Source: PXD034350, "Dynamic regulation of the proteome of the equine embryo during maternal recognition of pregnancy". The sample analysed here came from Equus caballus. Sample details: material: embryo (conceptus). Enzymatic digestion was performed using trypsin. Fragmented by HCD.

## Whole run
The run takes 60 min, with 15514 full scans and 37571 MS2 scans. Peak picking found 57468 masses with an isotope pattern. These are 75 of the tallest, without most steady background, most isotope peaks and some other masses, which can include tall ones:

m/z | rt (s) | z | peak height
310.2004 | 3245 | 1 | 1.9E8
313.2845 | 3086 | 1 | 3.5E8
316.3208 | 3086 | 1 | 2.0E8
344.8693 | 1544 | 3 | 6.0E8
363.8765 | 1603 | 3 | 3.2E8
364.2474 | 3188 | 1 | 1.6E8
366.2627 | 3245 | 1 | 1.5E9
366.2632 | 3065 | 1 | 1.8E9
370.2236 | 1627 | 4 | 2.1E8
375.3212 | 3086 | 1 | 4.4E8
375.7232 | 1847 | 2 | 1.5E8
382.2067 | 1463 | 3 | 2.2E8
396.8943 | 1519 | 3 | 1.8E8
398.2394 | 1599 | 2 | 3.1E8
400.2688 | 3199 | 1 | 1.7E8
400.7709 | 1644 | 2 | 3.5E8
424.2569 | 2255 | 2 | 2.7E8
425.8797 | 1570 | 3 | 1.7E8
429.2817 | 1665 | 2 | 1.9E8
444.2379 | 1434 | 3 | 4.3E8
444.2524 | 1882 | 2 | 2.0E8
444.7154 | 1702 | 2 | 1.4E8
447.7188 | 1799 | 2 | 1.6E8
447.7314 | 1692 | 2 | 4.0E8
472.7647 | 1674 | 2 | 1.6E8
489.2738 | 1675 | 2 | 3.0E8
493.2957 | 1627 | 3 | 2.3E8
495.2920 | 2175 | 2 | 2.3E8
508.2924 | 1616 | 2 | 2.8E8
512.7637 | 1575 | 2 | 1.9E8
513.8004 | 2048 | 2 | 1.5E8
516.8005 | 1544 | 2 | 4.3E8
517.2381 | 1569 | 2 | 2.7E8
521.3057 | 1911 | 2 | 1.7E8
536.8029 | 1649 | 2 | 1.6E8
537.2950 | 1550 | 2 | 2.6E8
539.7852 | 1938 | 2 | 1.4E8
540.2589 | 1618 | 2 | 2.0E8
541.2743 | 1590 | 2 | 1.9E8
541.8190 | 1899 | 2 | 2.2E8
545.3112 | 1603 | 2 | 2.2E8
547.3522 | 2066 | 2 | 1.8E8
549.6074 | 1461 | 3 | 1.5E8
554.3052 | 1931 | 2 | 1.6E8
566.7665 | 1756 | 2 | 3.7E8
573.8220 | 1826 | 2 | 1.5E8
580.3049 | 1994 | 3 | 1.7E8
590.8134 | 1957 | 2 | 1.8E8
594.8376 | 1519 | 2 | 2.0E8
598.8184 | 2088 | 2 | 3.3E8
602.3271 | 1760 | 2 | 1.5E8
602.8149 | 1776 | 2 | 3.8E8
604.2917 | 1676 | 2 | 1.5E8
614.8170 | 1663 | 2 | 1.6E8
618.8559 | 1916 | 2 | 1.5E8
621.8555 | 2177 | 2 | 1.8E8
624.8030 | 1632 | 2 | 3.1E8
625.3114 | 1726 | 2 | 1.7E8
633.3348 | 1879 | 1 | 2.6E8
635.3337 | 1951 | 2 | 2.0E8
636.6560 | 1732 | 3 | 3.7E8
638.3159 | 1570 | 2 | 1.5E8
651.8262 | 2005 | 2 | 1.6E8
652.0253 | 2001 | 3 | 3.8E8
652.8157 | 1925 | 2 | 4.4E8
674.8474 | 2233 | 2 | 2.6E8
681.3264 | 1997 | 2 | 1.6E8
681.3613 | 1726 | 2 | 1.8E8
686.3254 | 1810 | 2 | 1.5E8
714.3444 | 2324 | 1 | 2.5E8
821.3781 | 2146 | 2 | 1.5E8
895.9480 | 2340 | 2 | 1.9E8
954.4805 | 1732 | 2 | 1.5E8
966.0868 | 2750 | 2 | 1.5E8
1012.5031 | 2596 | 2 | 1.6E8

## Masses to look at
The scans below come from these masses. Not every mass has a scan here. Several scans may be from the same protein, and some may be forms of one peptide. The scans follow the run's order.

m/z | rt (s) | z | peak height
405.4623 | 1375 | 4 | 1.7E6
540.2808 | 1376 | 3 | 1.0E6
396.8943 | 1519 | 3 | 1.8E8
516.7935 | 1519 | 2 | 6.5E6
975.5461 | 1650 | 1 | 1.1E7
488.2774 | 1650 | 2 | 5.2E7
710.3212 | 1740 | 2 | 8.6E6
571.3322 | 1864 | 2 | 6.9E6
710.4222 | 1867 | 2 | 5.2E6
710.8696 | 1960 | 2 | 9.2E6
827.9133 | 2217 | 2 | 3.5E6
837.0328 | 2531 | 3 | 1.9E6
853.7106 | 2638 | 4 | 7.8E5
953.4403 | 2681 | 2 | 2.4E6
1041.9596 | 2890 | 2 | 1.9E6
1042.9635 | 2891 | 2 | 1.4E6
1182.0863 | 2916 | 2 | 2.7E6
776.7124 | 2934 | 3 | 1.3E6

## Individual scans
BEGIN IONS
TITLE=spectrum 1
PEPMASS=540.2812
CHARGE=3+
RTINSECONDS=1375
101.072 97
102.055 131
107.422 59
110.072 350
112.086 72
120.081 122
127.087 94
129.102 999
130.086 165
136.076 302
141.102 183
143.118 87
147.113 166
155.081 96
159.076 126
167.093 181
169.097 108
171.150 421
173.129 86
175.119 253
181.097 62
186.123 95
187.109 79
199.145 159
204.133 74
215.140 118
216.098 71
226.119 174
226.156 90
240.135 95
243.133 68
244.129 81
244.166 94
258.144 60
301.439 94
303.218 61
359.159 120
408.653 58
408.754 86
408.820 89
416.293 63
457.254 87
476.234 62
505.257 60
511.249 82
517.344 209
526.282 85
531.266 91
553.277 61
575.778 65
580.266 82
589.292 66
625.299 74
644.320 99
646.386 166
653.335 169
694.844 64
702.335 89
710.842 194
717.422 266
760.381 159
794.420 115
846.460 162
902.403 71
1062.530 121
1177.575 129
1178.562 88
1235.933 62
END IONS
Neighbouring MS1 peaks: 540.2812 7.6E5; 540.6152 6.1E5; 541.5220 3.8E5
Annotation: 102.055 immonium E, 112.086 immonium R-17, 129.102 y(1)-18, 130.086 y(1)-17, 147.113 y(1), 171.150 a(2), 199.145 b(2), 303.218 y(2), 416.293 y(3), 517.344 y(4), 589.292 y(10)(2+), 644.320 b(6), 646.386 y(5), 653.335 y(11)(2+), 702.335 y(12)-17(2+), 710.842 y(12)(2+), 717.422 y(6), 760.381 y(13)(2+), 846.460 y(7), 902.403 b(8), 1062.530 y(9), 1177.575 y(10)
Candidates:
1) VVDKDSEEAETIRK [0.99]
From: Poly [ADP-ribose] polymerase (PARP1, A0A3Q2HCI1)

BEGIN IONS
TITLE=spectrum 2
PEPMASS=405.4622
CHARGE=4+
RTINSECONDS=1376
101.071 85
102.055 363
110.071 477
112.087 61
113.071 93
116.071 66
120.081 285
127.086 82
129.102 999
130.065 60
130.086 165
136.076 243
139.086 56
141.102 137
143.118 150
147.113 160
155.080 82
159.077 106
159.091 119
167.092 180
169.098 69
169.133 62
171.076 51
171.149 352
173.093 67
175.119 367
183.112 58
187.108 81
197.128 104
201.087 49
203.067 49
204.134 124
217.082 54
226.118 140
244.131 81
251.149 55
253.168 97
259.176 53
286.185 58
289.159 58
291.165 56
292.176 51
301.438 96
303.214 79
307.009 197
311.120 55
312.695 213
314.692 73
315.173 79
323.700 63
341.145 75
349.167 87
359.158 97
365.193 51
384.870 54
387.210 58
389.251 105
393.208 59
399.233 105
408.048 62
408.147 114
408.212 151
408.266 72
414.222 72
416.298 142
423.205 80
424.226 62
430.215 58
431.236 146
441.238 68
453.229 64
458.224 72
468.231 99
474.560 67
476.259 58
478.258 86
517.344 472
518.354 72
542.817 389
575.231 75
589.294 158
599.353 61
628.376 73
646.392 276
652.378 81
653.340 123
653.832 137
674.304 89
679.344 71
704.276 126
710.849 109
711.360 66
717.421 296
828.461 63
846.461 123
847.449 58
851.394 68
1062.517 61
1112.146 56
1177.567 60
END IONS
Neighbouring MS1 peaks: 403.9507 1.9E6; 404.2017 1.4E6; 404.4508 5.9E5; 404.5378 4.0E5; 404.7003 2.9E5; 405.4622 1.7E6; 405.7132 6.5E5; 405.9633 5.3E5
Same neutral mass as scan 1, in a different charge state and at about the same time. Recurring here: that scan's y(4), y(5), y(6), y(7), y(10), y(10)(2+), y(11)(2+) and y(12)(2+).
Annotation: 102.055 immonium E, 112.087 immonium R-17, 129.102 y(1)-18, 130.086 y(1)-17, 147.113 y(1), 171.149 a(2), 259.176 y(4)(2+), 286.185 y(2)-17, 303.214 y(2), 314.692 y(5)-18(2+), 323.700 y(5)(2+), 359.158 internal DKD, 416.298 y(3), 458.224 internal VDKD, 517.344 y(4), 589.294 y(10)(2+), 628.376 y(5)-18, 646.392 y(5), 653.340 y(11)(2+), 710.849 y(12)(2+), 717.421 y(6), 828.461 y(7)-18, 846.461 y(7), 1177.567 y(10)
Candidates:
1) VVDKDSEEAETIRK [0.99]
From: Poly [ADP-ribose] polymerase (PARP1, A0A3Q2HCI1)

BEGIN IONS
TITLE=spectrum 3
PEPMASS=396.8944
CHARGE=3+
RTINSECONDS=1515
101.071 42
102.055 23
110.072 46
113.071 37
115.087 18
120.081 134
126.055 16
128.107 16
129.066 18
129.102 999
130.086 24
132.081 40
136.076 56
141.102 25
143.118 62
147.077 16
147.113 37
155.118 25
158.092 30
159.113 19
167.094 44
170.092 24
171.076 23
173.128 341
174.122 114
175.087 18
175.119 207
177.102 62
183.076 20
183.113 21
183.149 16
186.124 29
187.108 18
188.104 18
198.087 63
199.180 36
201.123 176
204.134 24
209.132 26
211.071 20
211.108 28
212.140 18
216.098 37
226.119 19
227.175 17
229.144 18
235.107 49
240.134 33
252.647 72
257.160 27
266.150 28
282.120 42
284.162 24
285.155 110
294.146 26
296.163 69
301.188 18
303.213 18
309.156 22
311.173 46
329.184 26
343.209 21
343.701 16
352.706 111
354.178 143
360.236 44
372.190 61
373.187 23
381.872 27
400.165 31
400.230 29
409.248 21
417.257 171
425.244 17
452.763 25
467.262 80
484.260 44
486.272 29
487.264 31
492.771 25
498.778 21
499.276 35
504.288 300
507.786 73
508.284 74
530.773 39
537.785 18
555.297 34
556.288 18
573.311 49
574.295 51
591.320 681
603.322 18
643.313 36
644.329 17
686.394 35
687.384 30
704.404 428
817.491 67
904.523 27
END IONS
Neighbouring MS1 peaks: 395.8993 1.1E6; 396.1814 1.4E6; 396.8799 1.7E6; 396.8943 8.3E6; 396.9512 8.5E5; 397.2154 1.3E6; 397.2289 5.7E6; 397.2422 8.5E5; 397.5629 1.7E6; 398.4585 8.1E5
Annotation: 101.071 immonium Q, 129.102 a(1), 158.092 y(1)-17, 173.128 internal SI-28, 175.119 y(1), 183.113 internal SI-18, 186.124 internal GK, 188.104 internal QS-28, 198.087 internal QS-18, 199.180 internal IL-28, 201.123 internal SI, 209.132 y(4)(2+), 216.098 internal QS, 227.175 internal IL, 252.647 y(5)(2+), 257.160 a(2), 285.155 b(2), 296.163 y(6)(2+), 303.213 y(2), 311.173 internal QSI-18, 329.184 internal QSI, 343.209 y(3)-17, 343.701 y(7)-18(2+), 352.706 y(7)(2+), 354.178 b(3)-18, 360.236 y(3), 372.190 b(3), 400.230 y(4)-17, 409.248 y(8)(2+), 417.257 y(4), 452.763 y(9)(2+), 467.262 b(4)-18, 487.264 y(5)-17, 498.778 b(10)-18(2+), 504.288 y(5), 507.786 b(10)(2+), 508.284 y(10)-17(2+), 573.311 y(6)-18, 574.295 y(6)-17, 591.320 y(6), 686.394 y(7)-18, 687.384 y(7)-17, 704.404 y(7), 817.491 y(8), 904.523 y(9)
Candidates:
1) [Carbamidomethyl]-VQSILSSGGKR [0.75]
From: GM2 activator protein (GM2A, Q3S4D6), if the peptide is right

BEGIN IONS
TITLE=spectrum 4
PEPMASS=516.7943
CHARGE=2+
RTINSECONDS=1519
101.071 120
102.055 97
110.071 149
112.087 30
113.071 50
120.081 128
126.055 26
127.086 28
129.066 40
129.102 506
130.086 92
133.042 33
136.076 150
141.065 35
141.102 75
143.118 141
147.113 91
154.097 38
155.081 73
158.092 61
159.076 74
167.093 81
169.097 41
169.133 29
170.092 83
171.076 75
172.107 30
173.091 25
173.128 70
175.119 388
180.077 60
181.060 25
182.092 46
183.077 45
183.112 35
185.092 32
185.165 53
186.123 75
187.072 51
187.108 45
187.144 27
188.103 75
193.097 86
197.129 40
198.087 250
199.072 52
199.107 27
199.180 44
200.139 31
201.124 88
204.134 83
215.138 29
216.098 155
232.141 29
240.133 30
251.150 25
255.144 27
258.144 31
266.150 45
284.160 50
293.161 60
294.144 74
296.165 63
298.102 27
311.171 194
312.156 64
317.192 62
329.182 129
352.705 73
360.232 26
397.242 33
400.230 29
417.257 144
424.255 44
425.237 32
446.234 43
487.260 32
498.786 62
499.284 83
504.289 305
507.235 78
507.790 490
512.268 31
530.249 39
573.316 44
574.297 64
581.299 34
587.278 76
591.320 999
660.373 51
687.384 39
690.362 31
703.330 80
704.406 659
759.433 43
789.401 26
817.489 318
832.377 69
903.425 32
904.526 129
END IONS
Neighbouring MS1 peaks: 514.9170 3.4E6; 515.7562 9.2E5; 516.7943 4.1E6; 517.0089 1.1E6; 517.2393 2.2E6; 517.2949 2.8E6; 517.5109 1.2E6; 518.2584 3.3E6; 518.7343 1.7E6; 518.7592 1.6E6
Annotation: 101.071 a(1), 112.087 immonium R-17, 158.092 y(1)-17, 173.128 internal SI-28, 175.119 y(1), 183.112 internal SI-18, 186.123 internal GK, 188.103 a(2), 198.087 b(2)-18, 199.072 b(2)-17, 201.124 internal SI, 216.098 b(2), 296.165 y(6)(2+), 311.171 b(3)-18, 312.156 b(3)-17, 329.182 b(3), 352.705 y(7)(2+), 360.232 y(3), 400.230 y(4)-17, 417.257 y(4), 424.255 b(4)-18, 425.237 b(4)-17, 487.260 y(5)-17, 504.289 y(5), 507.790 p-18(2+), 512.268 b(5)-17, 573.316 y(6)-18, 574.297 y(6)-17, 591.320 y(6), 687.384 y(7)-17, 704.406 y(7), 817.489 y(8), 904.526 y(9)
Candidates:
1) QSILSSGGKR [0.99]
From: GM2 activator protein (GM2A, Q3S4D6)

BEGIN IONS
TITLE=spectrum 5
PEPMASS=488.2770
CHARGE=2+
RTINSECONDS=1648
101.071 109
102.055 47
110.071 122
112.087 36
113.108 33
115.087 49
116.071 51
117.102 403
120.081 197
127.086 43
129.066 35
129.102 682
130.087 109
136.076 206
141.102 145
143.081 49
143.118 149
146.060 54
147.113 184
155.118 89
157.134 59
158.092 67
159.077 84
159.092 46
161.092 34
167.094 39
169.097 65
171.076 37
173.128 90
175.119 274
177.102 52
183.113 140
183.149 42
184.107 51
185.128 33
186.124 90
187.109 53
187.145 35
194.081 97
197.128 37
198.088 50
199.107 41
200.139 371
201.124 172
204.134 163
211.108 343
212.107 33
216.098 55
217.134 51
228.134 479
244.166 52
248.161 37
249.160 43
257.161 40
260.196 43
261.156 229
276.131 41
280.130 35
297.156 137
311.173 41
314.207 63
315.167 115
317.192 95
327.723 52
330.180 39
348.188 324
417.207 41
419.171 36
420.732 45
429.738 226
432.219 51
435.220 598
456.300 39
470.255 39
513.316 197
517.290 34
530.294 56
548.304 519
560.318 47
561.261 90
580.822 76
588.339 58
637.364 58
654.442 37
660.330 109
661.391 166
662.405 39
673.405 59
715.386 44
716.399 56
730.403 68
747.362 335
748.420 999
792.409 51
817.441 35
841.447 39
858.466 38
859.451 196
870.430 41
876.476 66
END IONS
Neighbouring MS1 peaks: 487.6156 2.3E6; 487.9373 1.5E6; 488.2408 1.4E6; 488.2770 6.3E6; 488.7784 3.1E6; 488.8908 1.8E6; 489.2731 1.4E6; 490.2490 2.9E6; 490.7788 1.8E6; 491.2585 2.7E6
Annotation: 101.071 immonium Q, 129.102 y(1)-18, 130.087 y(1)-17, 147.113 y(1), 173.128 internal SI-28, 183.113 internal SI-18, 186.124 y(2)-18, 187.109 y(2)-17, 198.088 internal QS-18, 200.139 a(2), 201.124 internal SI, 204.134 y(2), 211.108 b(2)-17, 216.098 internal QS, 228.134 b(2), 261.156 y(3), 297.156 b(3)-18, 314.207 internal SIL, 315.167 b(3), 330.180 y(4)-18, 348.188 y(4), 417.207 y(5)-18, 429.738 y(9)-18(2+), 435.220 y(5), 530.294 y(6)-18, 548.304 y(6), 661.391 y(7), 730.403 y(8)-18, 748.420 y(8), 858.466 y(9)-18, 859.451 y(9)-17, 876.476 y(9)
Candidates:
1) VQSILSSGGK [0.99]
From: GM2 activator protein (GM2A, Q3S4D6)

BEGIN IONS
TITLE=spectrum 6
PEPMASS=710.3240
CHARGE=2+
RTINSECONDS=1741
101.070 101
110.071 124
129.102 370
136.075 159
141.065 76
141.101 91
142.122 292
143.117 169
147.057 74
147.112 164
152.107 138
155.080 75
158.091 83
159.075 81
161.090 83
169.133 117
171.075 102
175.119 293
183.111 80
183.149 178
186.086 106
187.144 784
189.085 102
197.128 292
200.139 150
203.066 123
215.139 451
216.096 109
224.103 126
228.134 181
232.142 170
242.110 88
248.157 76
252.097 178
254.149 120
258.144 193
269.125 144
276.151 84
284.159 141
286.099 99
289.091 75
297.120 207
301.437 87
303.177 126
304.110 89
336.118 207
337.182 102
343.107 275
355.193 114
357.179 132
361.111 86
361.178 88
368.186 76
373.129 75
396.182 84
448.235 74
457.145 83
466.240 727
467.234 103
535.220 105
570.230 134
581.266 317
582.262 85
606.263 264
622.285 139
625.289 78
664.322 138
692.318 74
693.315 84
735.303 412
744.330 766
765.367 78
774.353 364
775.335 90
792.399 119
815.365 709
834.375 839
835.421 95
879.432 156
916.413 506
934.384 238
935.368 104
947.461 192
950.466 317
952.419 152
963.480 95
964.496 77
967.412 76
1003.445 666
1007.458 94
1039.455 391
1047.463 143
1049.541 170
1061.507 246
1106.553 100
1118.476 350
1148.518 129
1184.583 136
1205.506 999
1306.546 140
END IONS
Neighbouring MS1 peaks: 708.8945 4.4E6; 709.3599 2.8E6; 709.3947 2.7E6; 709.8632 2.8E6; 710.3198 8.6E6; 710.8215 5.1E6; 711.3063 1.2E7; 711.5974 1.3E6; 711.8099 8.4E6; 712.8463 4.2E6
Annotation: 136.075 immonium Y, 158.091 y(1)-17, 175.119 y(1), 187.144 a(2), 197.128 b(2)-18, 215.139 b(2), 232.142 y(2), 284.159 b(3)-18, 303.177 y(3), 466.240 y(4), 581.266 y(5), 744.330 y(6), 815.365 y(7), 916.413 y(8), 1003.445 y(9), 1118.476 y(10), 1205.506 y(11), 1306.546 y(12)
Candidates:
1) LTSDSTAYDYAGR [0.99]
From: Cytochrome c oxidase subunit 7A2-like, mitochondrial (K9K1Y7)

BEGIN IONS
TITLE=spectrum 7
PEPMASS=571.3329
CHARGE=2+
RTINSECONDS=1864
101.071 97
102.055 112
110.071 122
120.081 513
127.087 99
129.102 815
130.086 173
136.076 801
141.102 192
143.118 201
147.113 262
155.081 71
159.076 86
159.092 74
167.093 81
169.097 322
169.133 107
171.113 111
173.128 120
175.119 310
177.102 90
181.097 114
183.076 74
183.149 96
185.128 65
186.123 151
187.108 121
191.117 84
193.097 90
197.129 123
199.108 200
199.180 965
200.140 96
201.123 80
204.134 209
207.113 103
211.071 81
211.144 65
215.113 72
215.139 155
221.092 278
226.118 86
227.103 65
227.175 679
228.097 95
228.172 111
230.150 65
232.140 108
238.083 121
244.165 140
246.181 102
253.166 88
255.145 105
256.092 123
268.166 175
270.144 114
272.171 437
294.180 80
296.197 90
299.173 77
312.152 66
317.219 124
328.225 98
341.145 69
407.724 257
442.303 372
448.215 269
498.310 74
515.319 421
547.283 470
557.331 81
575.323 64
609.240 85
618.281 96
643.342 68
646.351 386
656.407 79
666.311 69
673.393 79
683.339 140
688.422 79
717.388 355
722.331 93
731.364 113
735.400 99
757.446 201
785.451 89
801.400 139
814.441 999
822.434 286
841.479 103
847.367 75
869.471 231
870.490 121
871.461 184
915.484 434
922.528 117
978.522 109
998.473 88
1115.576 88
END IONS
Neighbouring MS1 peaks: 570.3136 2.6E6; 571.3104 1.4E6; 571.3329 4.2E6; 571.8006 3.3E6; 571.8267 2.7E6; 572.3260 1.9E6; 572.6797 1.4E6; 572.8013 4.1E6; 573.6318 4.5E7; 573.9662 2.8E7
Annotation: 175.119 y(1), 199.180 a(2), 227.175 b(2), 268.166 internal PAV, 270.144 internal TPA, 328.225 b(3), 407.724 y(7)(2+), 448.215 y(3), 547.283 y(4), 646.351 y(5), 717.388 y(6), 814.441 y(7), 915.484 y(8)
Candidates:
1) LITPAVVSE[Carbamidomethyl]R [0.70]
From: Small ribosomal subunit protein eS25 (RPS25, A0A9L0SZT2), if the peptide is right

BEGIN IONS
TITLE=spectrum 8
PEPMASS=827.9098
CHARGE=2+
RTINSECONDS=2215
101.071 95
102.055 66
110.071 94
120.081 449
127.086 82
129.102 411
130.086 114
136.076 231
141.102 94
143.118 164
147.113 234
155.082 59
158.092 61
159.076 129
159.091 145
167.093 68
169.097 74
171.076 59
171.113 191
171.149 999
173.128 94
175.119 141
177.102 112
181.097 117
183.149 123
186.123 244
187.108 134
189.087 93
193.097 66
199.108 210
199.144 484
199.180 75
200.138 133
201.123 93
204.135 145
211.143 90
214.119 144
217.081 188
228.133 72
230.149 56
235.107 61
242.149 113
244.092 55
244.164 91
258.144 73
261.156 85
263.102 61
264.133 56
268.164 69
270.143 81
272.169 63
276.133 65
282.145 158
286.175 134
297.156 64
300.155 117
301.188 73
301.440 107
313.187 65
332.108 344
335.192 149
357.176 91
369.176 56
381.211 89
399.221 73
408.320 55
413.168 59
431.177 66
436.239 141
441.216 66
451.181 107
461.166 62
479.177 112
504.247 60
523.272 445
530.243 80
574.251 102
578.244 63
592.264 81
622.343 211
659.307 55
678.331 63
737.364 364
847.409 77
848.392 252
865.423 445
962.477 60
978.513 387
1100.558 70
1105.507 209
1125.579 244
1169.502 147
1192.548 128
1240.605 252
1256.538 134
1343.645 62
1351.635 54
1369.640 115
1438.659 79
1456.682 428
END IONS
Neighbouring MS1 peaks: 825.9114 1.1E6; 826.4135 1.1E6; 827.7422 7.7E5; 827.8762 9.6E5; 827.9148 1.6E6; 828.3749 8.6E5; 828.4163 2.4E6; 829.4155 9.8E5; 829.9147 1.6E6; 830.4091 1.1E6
Annotation: 101.071 immonium Q, 102.055 immonium E, 120.081 immonium F, 129.102 y(1)-18, 130.086 y(1)-17, 147.113 y(1), 169.097 internal VS-18, 171.076 internal ST-18, 171.149 a(2), 187.108 internal VS, 189.087 internal ST, 199.144 b(2), 217.081 internal SE, 230.149 y(2)-18, 235.107 internal DF-28, 242.149 internal LQ, 244.092 internal QD, 263.102 internal DF, 268.164 b(3)-18, 286.175 b(3), 332.108 internal SED, 335.192 y(3), 357.176 internal LQD, 431.177 internal VSED, 436.239 y(4), 479.177 internal SEDF, 504.247 internal DFLQ, 523.272 y(5), 530.243 b(5), 622.343 y(6), 659.307 b(6)-18, 737.364 y(7), 847.409 y(8)-18, 848.392 y(8)-17, 865.423 y(8), 978.513 y(9), 1125.579 y(10), 1240.605 y(11), 1351.635 y(12)-18, 1369.640 y(12), 1438.659 y(13)-18, 1456.682 y(13)
Candidates:
1) VVSEDFLQDVSTSTK [0.99]
From: Poly [ADP-ribose] polymerase (PARP1, A0A3Q2HCI1)

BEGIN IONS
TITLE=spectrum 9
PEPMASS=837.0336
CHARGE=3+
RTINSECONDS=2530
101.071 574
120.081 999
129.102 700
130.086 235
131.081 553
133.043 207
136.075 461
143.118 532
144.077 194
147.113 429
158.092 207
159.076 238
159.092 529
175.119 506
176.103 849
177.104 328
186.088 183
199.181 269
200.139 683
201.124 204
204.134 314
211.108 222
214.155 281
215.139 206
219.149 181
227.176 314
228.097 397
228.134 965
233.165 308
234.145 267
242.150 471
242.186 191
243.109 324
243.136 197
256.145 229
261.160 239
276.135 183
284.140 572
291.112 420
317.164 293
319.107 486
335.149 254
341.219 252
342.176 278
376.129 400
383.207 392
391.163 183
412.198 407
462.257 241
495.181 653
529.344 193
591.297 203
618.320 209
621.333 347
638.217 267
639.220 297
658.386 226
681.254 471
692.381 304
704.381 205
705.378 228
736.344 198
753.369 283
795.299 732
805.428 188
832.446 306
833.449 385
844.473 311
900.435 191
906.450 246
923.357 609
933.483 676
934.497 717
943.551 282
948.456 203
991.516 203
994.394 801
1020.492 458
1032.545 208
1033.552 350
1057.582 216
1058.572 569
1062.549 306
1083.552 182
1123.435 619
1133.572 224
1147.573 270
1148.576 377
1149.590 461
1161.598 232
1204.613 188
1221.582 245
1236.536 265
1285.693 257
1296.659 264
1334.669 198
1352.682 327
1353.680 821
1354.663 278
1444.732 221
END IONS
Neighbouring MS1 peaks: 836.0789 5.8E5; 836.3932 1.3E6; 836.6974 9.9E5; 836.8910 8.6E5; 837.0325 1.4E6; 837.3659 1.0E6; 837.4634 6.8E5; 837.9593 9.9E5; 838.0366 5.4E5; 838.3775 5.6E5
Annotation: 101.071 immonium Q, 120.081 immonium F, 133.043 immonium C(cam), 158.092 y(1)-17, 159.092 immonium W, 175.119 y(1), 200.139 a(2), 211.108 b(2)-17, 228.134 b(2), 335.149 y(2), 342.176 b(3), 391.163 internal QFD, 412.198 internal PWQ, 495.181 y(3), 681.254 y(4), 736.344 b(6)-17, 753.369 b(6), 795.299 y(5), 900.435 b(7), 923.357 y(6), 994.394 y(7), 1123.435 y(8), 1236.536 y(9)
Candidates:
1) VQNPWQFDQELEAQNWC[Carbamidomethyl]C[Carbamidomethyl]R isolated at M+1 [0.99]
From: Mucin 4, cell surface associated (A0A5F5PJL2)

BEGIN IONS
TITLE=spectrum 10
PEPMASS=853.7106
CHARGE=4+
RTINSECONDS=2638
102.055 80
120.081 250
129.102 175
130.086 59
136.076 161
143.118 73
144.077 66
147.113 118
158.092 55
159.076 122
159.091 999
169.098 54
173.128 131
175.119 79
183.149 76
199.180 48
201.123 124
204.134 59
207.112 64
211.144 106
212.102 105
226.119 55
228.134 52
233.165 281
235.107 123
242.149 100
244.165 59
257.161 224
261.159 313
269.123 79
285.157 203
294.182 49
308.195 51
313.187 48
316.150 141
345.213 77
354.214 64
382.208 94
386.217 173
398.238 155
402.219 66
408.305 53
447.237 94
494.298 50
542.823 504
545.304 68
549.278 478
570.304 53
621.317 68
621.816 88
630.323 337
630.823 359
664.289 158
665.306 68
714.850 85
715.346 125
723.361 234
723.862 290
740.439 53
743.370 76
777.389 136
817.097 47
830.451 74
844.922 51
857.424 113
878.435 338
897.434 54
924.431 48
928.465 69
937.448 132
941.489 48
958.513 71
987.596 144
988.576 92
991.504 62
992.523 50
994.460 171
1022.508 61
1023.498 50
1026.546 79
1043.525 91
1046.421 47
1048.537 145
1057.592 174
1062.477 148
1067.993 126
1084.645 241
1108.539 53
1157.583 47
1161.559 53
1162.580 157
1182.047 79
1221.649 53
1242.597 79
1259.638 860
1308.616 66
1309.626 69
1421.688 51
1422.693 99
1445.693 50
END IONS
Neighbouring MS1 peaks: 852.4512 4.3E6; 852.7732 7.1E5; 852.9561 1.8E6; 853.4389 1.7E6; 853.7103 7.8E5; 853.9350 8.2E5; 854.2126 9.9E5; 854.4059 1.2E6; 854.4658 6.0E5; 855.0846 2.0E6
Annotation: 102.055 immonium E, 120.081 immonium F, 129.102 y(1)-18, 130.086 y(1)-17, 136.076 immonium Y, 147.113 y(1), 159.091 immonium W, 242.149 b(3), 308.195 internal PPI, 313.187 b(4), 345.213 y(3), 494.298 y(9)(2+), 542.823 y(10)(2+), 570.304 b(6), 857.424 b(9), 987.596 y(9), 1084.645 y(10)
Candidates:
1) LAGAWASEAYSPQGLKPLVSTEAPPIIFATPTK [0.90]
From: Cytochrome c oxidase subunit 7A2-like, mitochondrial (K9K1Y7)
Probable second peptide in the scan: IFWPNGLTIDYPNR (2+), giving 175.119 y(1), 261.159 b(2), 386.217 y(3), 447.237 b(3), 549.278 y(4), 777.389 y(6), 878.435 y(7), 1048.537 y(9), 1162.580 y(10), 1259.638 y(11)

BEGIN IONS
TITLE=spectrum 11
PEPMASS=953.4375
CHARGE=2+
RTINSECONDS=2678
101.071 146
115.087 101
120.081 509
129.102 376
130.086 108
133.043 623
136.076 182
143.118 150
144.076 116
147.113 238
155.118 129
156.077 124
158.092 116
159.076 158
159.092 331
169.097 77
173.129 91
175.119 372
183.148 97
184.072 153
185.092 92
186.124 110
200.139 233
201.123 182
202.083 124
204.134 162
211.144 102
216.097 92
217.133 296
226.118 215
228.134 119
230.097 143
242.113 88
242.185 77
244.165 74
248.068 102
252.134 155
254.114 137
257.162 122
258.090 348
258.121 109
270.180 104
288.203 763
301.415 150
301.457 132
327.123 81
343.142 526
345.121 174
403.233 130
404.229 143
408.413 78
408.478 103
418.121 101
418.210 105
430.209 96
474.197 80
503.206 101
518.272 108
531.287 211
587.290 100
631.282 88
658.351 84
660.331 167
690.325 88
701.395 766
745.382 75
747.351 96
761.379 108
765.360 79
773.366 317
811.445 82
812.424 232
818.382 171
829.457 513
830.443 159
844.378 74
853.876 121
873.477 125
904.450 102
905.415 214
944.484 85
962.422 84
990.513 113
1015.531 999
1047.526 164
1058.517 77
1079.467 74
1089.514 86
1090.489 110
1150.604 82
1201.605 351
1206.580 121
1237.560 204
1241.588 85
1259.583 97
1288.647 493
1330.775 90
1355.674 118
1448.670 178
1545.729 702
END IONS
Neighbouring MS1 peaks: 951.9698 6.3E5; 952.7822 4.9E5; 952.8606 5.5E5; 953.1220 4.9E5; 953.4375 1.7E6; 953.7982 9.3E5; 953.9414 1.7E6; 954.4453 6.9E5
Annotation: 101.071 immonium Q, 133.043 immonium C(cam), 158.092 y(1)-17, 159.092 immonium W, 173.129 a(2), 175.119 y(1), 201.123 b(2), 230.097 internal C[Carbamidomethyl]P-28, 248.068 internal SC[Carbamidomethyl], 258.090 internal C[Carbamidomethyl]P, 288.203 y(2), 343.142 b(3)-18, 345.121 internal SC[Carbamidomethyl]P, 403.233 y(3), 418.121 internal C[Carbamidomethyl]PC[Carbamidomethyl], 531.287 y(4), 701.395 y(6), 773.366 y(12)(2+), 811.445 y(7)-18, 812.424 y(7)-17, 829.457 y(7), 844.378 y(13)-18(2+), 1015.531 y(8), 1201.605 y(9), 1288.647 y(10), 1448.670 y(11), 1545.729 y(12)
Candidates:
1) LSC[Carbamidomethyl]PC[Carbamidomethyl]SWWQGLQDLR [0.99]
From: Mucin 4, cell surface associated (A0A5F5PJL2)

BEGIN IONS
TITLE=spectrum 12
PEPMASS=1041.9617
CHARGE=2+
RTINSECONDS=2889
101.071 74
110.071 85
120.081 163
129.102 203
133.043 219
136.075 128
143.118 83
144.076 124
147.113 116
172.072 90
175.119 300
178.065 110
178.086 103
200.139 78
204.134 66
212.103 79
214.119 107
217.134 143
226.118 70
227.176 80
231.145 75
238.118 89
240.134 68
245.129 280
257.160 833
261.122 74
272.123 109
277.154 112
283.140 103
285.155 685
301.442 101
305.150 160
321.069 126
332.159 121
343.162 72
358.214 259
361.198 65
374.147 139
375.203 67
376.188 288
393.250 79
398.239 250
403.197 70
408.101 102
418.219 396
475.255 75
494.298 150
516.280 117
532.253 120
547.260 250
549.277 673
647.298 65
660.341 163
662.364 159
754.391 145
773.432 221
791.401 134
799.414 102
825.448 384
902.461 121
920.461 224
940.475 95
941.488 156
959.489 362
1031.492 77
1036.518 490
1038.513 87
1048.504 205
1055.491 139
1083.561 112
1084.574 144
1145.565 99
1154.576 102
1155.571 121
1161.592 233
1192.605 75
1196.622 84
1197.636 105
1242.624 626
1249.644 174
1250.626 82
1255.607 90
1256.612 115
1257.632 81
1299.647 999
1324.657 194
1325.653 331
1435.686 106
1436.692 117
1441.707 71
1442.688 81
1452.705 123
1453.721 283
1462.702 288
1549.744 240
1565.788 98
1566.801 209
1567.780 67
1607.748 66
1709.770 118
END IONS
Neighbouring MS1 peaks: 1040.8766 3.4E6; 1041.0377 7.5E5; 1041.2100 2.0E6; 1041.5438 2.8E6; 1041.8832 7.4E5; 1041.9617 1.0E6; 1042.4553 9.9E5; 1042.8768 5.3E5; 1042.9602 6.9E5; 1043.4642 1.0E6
Annotation: 133.043 immonium C(cam), 136.075 immonium Y, 175.119 y(1), 214.119 b(3), 361.198 y(2), 374.147 b(4), 408.101 internal C[Carbamidomethyl]C[Carbamidomethyl]S, 418.219 y(3), 547.260 y(4), 660.341 y(5), 773.432 y(6), 902.461 y(7), 941.488 y(8)-18, 959.489 y(8), 1145.565 y(9), 1242.624 y(10), 1299.647 y(11), 1462.702 y(12), 1549.744 y(13), 1709.770 y(14)
Candidates:
1) GGVC[Carbamidomethyl]C[Carbamidomethyl]SYGPWGELLEGWR [0.99]
From: Mucin 4, cell surface associated (A0A5F5PJL2)

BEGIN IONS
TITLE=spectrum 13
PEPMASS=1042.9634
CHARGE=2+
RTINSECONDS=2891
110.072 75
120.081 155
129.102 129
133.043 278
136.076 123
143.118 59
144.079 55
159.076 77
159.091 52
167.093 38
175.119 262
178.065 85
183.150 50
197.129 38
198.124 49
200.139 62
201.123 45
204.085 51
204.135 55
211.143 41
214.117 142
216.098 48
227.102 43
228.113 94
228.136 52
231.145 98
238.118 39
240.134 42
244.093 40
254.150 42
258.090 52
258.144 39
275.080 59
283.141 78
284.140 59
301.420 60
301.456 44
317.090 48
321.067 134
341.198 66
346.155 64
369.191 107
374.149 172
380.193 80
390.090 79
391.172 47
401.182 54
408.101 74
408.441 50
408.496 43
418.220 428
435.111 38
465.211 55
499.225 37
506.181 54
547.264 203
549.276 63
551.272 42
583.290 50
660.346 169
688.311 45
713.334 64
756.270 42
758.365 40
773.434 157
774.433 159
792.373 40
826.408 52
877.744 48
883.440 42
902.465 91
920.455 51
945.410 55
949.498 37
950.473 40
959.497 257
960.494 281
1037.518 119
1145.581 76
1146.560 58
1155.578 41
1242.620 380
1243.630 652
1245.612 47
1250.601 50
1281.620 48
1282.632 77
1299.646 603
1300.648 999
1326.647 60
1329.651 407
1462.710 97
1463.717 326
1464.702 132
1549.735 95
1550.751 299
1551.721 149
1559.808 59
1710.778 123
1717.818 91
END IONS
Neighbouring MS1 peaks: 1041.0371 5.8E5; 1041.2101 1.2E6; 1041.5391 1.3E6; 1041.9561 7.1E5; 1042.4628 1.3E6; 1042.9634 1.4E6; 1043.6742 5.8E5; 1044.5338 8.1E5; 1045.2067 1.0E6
Annotation: 133.043 immonium C(cam), 136.076 immonium Y, 159.091 immonium W, 175.119 y(1), 214.117 b(3), 346.155 a(4), 374.149 b(4), 390.090 internal C[Carbamidomethyl]C[Carbamidomethyl]S-18, 408.101 internal C[Carbamidomethyl]C[Carbamidomethyl]S, 418.220 y(3), 547.264 y(4), 583.290 internal PWGEL, 660.346 y(5), 773.434 y(6), 774.433 y(6) 13C, 902.465 y(7), 959.497 y(8), 960.494 y(8) 13C, 1145.581 y(9), 1242.620 y(10), 1243.630 y(10) 13C, 1281.620 y(11)-18, 1282.632 y(11)-17, 1299.646 y(11), 1300.648 y(11) 13C, 1462.710 y(12), 1463.717 y(12) 13C, 1549.735 y(13), 1550.751 y(13) 13C
Candidates:
1) GGVC[Carbamidomethyl]C[Carbamidomethyl]SYGPWGELLEGWR isolated at M+2 [0.99]
From: Mucin 4, cell surface associated (A0A5F5PJL2)

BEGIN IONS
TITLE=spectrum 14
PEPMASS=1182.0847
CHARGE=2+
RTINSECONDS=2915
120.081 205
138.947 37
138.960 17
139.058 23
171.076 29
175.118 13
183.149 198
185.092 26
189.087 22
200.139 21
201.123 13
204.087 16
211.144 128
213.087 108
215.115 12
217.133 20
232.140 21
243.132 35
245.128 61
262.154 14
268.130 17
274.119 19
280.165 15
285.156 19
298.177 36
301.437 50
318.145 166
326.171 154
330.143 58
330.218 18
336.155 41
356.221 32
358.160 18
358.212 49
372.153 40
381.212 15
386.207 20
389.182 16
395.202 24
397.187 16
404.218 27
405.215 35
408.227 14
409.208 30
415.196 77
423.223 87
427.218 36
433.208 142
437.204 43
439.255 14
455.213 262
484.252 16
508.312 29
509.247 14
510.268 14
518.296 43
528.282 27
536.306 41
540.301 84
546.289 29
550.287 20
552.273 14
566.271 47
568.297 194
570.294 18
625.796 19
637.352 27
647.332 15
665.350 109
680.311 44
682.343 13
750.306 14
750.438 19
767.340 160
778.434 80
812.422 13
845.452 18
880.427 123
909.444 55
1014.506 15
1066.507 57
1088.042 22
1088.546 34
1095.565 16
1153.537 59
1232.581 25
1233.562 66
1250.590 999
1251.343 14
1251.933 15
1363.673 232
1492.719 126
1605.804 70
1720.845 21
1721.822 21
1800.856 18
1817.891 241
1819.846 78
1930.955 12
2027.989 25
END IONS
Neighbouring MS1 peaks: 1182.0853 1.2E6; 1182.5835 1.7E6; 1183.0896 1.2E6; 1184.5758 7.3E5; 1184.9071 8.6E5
Annotation: -
Candidates: unidentified

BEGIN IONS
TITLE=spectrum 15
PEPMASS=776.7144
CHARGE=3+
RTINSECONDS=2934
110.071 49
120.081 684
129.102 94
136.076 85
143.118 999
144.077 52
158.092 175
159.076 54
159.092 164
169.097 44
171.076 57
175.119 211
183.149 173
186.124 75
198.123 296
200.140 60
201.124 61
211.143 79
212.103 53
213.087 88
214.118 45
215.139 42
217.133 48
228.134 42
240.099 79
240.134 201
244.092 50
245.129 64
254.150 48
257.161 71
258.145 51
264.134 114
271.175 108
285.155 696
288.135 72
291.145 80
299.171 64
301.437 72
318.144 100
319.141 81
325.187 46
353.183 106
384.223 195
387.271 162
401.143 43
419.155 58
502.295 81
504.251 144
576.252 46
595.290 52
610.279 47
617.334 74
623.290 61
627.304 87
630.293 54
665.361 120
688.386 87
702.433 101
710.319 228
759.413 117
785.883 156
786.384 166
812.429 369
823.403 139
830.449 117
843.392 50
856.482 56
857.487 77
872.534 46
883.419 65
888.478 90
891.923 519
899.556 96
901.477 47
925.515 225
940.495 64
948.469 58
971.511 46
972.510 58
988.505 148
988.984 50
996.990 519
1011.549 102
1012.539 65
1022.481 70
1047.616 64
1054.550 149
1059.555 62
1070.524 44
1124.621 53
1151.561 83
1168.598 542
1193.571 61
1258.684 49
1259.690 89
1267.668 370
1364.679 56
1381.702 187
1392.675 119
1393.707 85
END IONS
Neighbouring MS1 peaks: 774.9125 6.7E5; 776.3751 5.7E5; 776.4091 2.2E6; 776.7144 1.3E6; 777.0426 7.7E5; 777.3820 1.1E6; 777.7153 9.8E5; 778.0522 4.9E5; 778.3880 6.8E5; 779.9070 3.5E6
Annotation: 120.081 immonium F, 136.076 immonium Y, 158.092 y(1)-17, 159.092 immonium W, 171.076 b(2)-18, 175.119 y(1), 318.144 b(3)-18, 623.290 y(5), 710.319 y(6), 785.883 y(13)(2+), 786.384 y(13)(2+) 13C, 823.403 y(7), 843.392 y(14)(2+), 883.419 y(15)-17(2+), 891.923 y(15)(2+), 948.469 y(16)(2+), 996.990 y(17)(2+), 1022.481 b(9), 1070.524 y(18)(2+), 1193.571 y(10)
Candidates:
1) STFPLPDLELPSWLSNGNYR plus a sodium ion in place of a proton (+21.982 Da), site not determined [0.90]
From: GM2 activator protein (GM2A, Q3S4D6)

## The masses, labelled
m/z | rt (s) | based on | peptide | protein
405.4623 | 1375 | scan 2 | VVDKDSEEAETIRK | PARP1
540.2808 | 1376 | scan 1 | VVDKDSEEAETIRK | PARP1
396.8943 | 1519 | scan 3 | [Carbamidomethyl]-VQSILSSGGKR (uncertain) | GM2A, if the peptide is right
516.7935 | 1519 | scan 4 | QSILSSGGKR | GM2A
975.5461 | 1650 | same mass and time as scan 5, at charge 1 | VQSILSSGGK | GM2A
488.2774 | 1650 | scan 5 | VQSILSSGGK | GM2A
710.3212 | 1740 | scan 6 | LTSDSTAYDYAGR | Cytochrome c oxidase subunit 7A2-like, mitochondrial (K9K1Y7)
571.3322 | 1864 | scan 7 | LITPAVVSE[Carbamidomethyl]R (uncertain) | RPS25, if the peptide is right
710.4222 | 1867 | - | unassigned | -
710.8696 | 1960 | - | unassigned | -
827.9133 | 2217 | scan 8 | VVSEDFLQDVSTSTK | PARP1
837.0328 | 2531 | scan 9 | VQNPWQFDQELEAQNWC[Carbamidomethyl]C[Carbamidomethyl]R isolated at M+1 | Mucin 4, cell surface associated (A0A5F5PJL2)
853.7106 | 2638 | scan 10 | LAGAWASEAYSPQGLKPLVSTEAPPIIFATPTK | Cytochrome c oxidase subunit 7A2-like, mitochondrial (K9K1Y7)
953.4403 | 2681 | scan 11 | LSC[Carbamidomethyl]PC[Carbamidomethyl]SWWQGLQDLR | Mucin 4, cell surface associated (A0A5F5PJL2)
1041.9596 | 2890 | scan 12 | GGVC[Carbamidomethyl]C[Carbamidomethyl]SYGPWGELLEGWR | Mucin 4, cell surface associated (A0A5F5PJL2)
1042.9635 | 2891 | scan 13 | GGVC[Carbamidomethyl]C[Carbamidomethyl]SYGPWGELLEGWR isolated at M+2 | Mucin 4, cell surface associated (A0A5F5PJL2)
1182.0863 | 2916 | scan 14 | unassigned | -
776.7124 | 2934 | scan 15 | STFPLPDLELPSWLSNGNYR with a sodium ion in place of a proton (+21.982 Da) (unlocalised) | GM2A

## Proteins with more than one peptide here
- Scans 1, 2 and 8: 2 peptides of Poly [ADP-ribose] polymerase (PARP1, A0A3Q2HCI1). These scans cover residues 453-467 and 875-888 of its 1086 residues.
- Scans 4, 5 and 15: 3 peptides of GM2 activator protein (GM2A, Q3S4D6). These scans cover residues 150-180 of its 193 residues. Scan 3 may belong here too.
- Scans 6 and 10: 2 peptides of Cytochrome c oxidase subunit 7A2-like, mitochondrial (K9K1Y7). These scans cover residues 12-57 of its 114 residues.
- Scans 9, 11, 12 and 13: 3 peptides of Mucin 4, cell surface associated (A0A5F5PJL2). These scans cover residues 342-356 and 379-415 of its 1175 residues.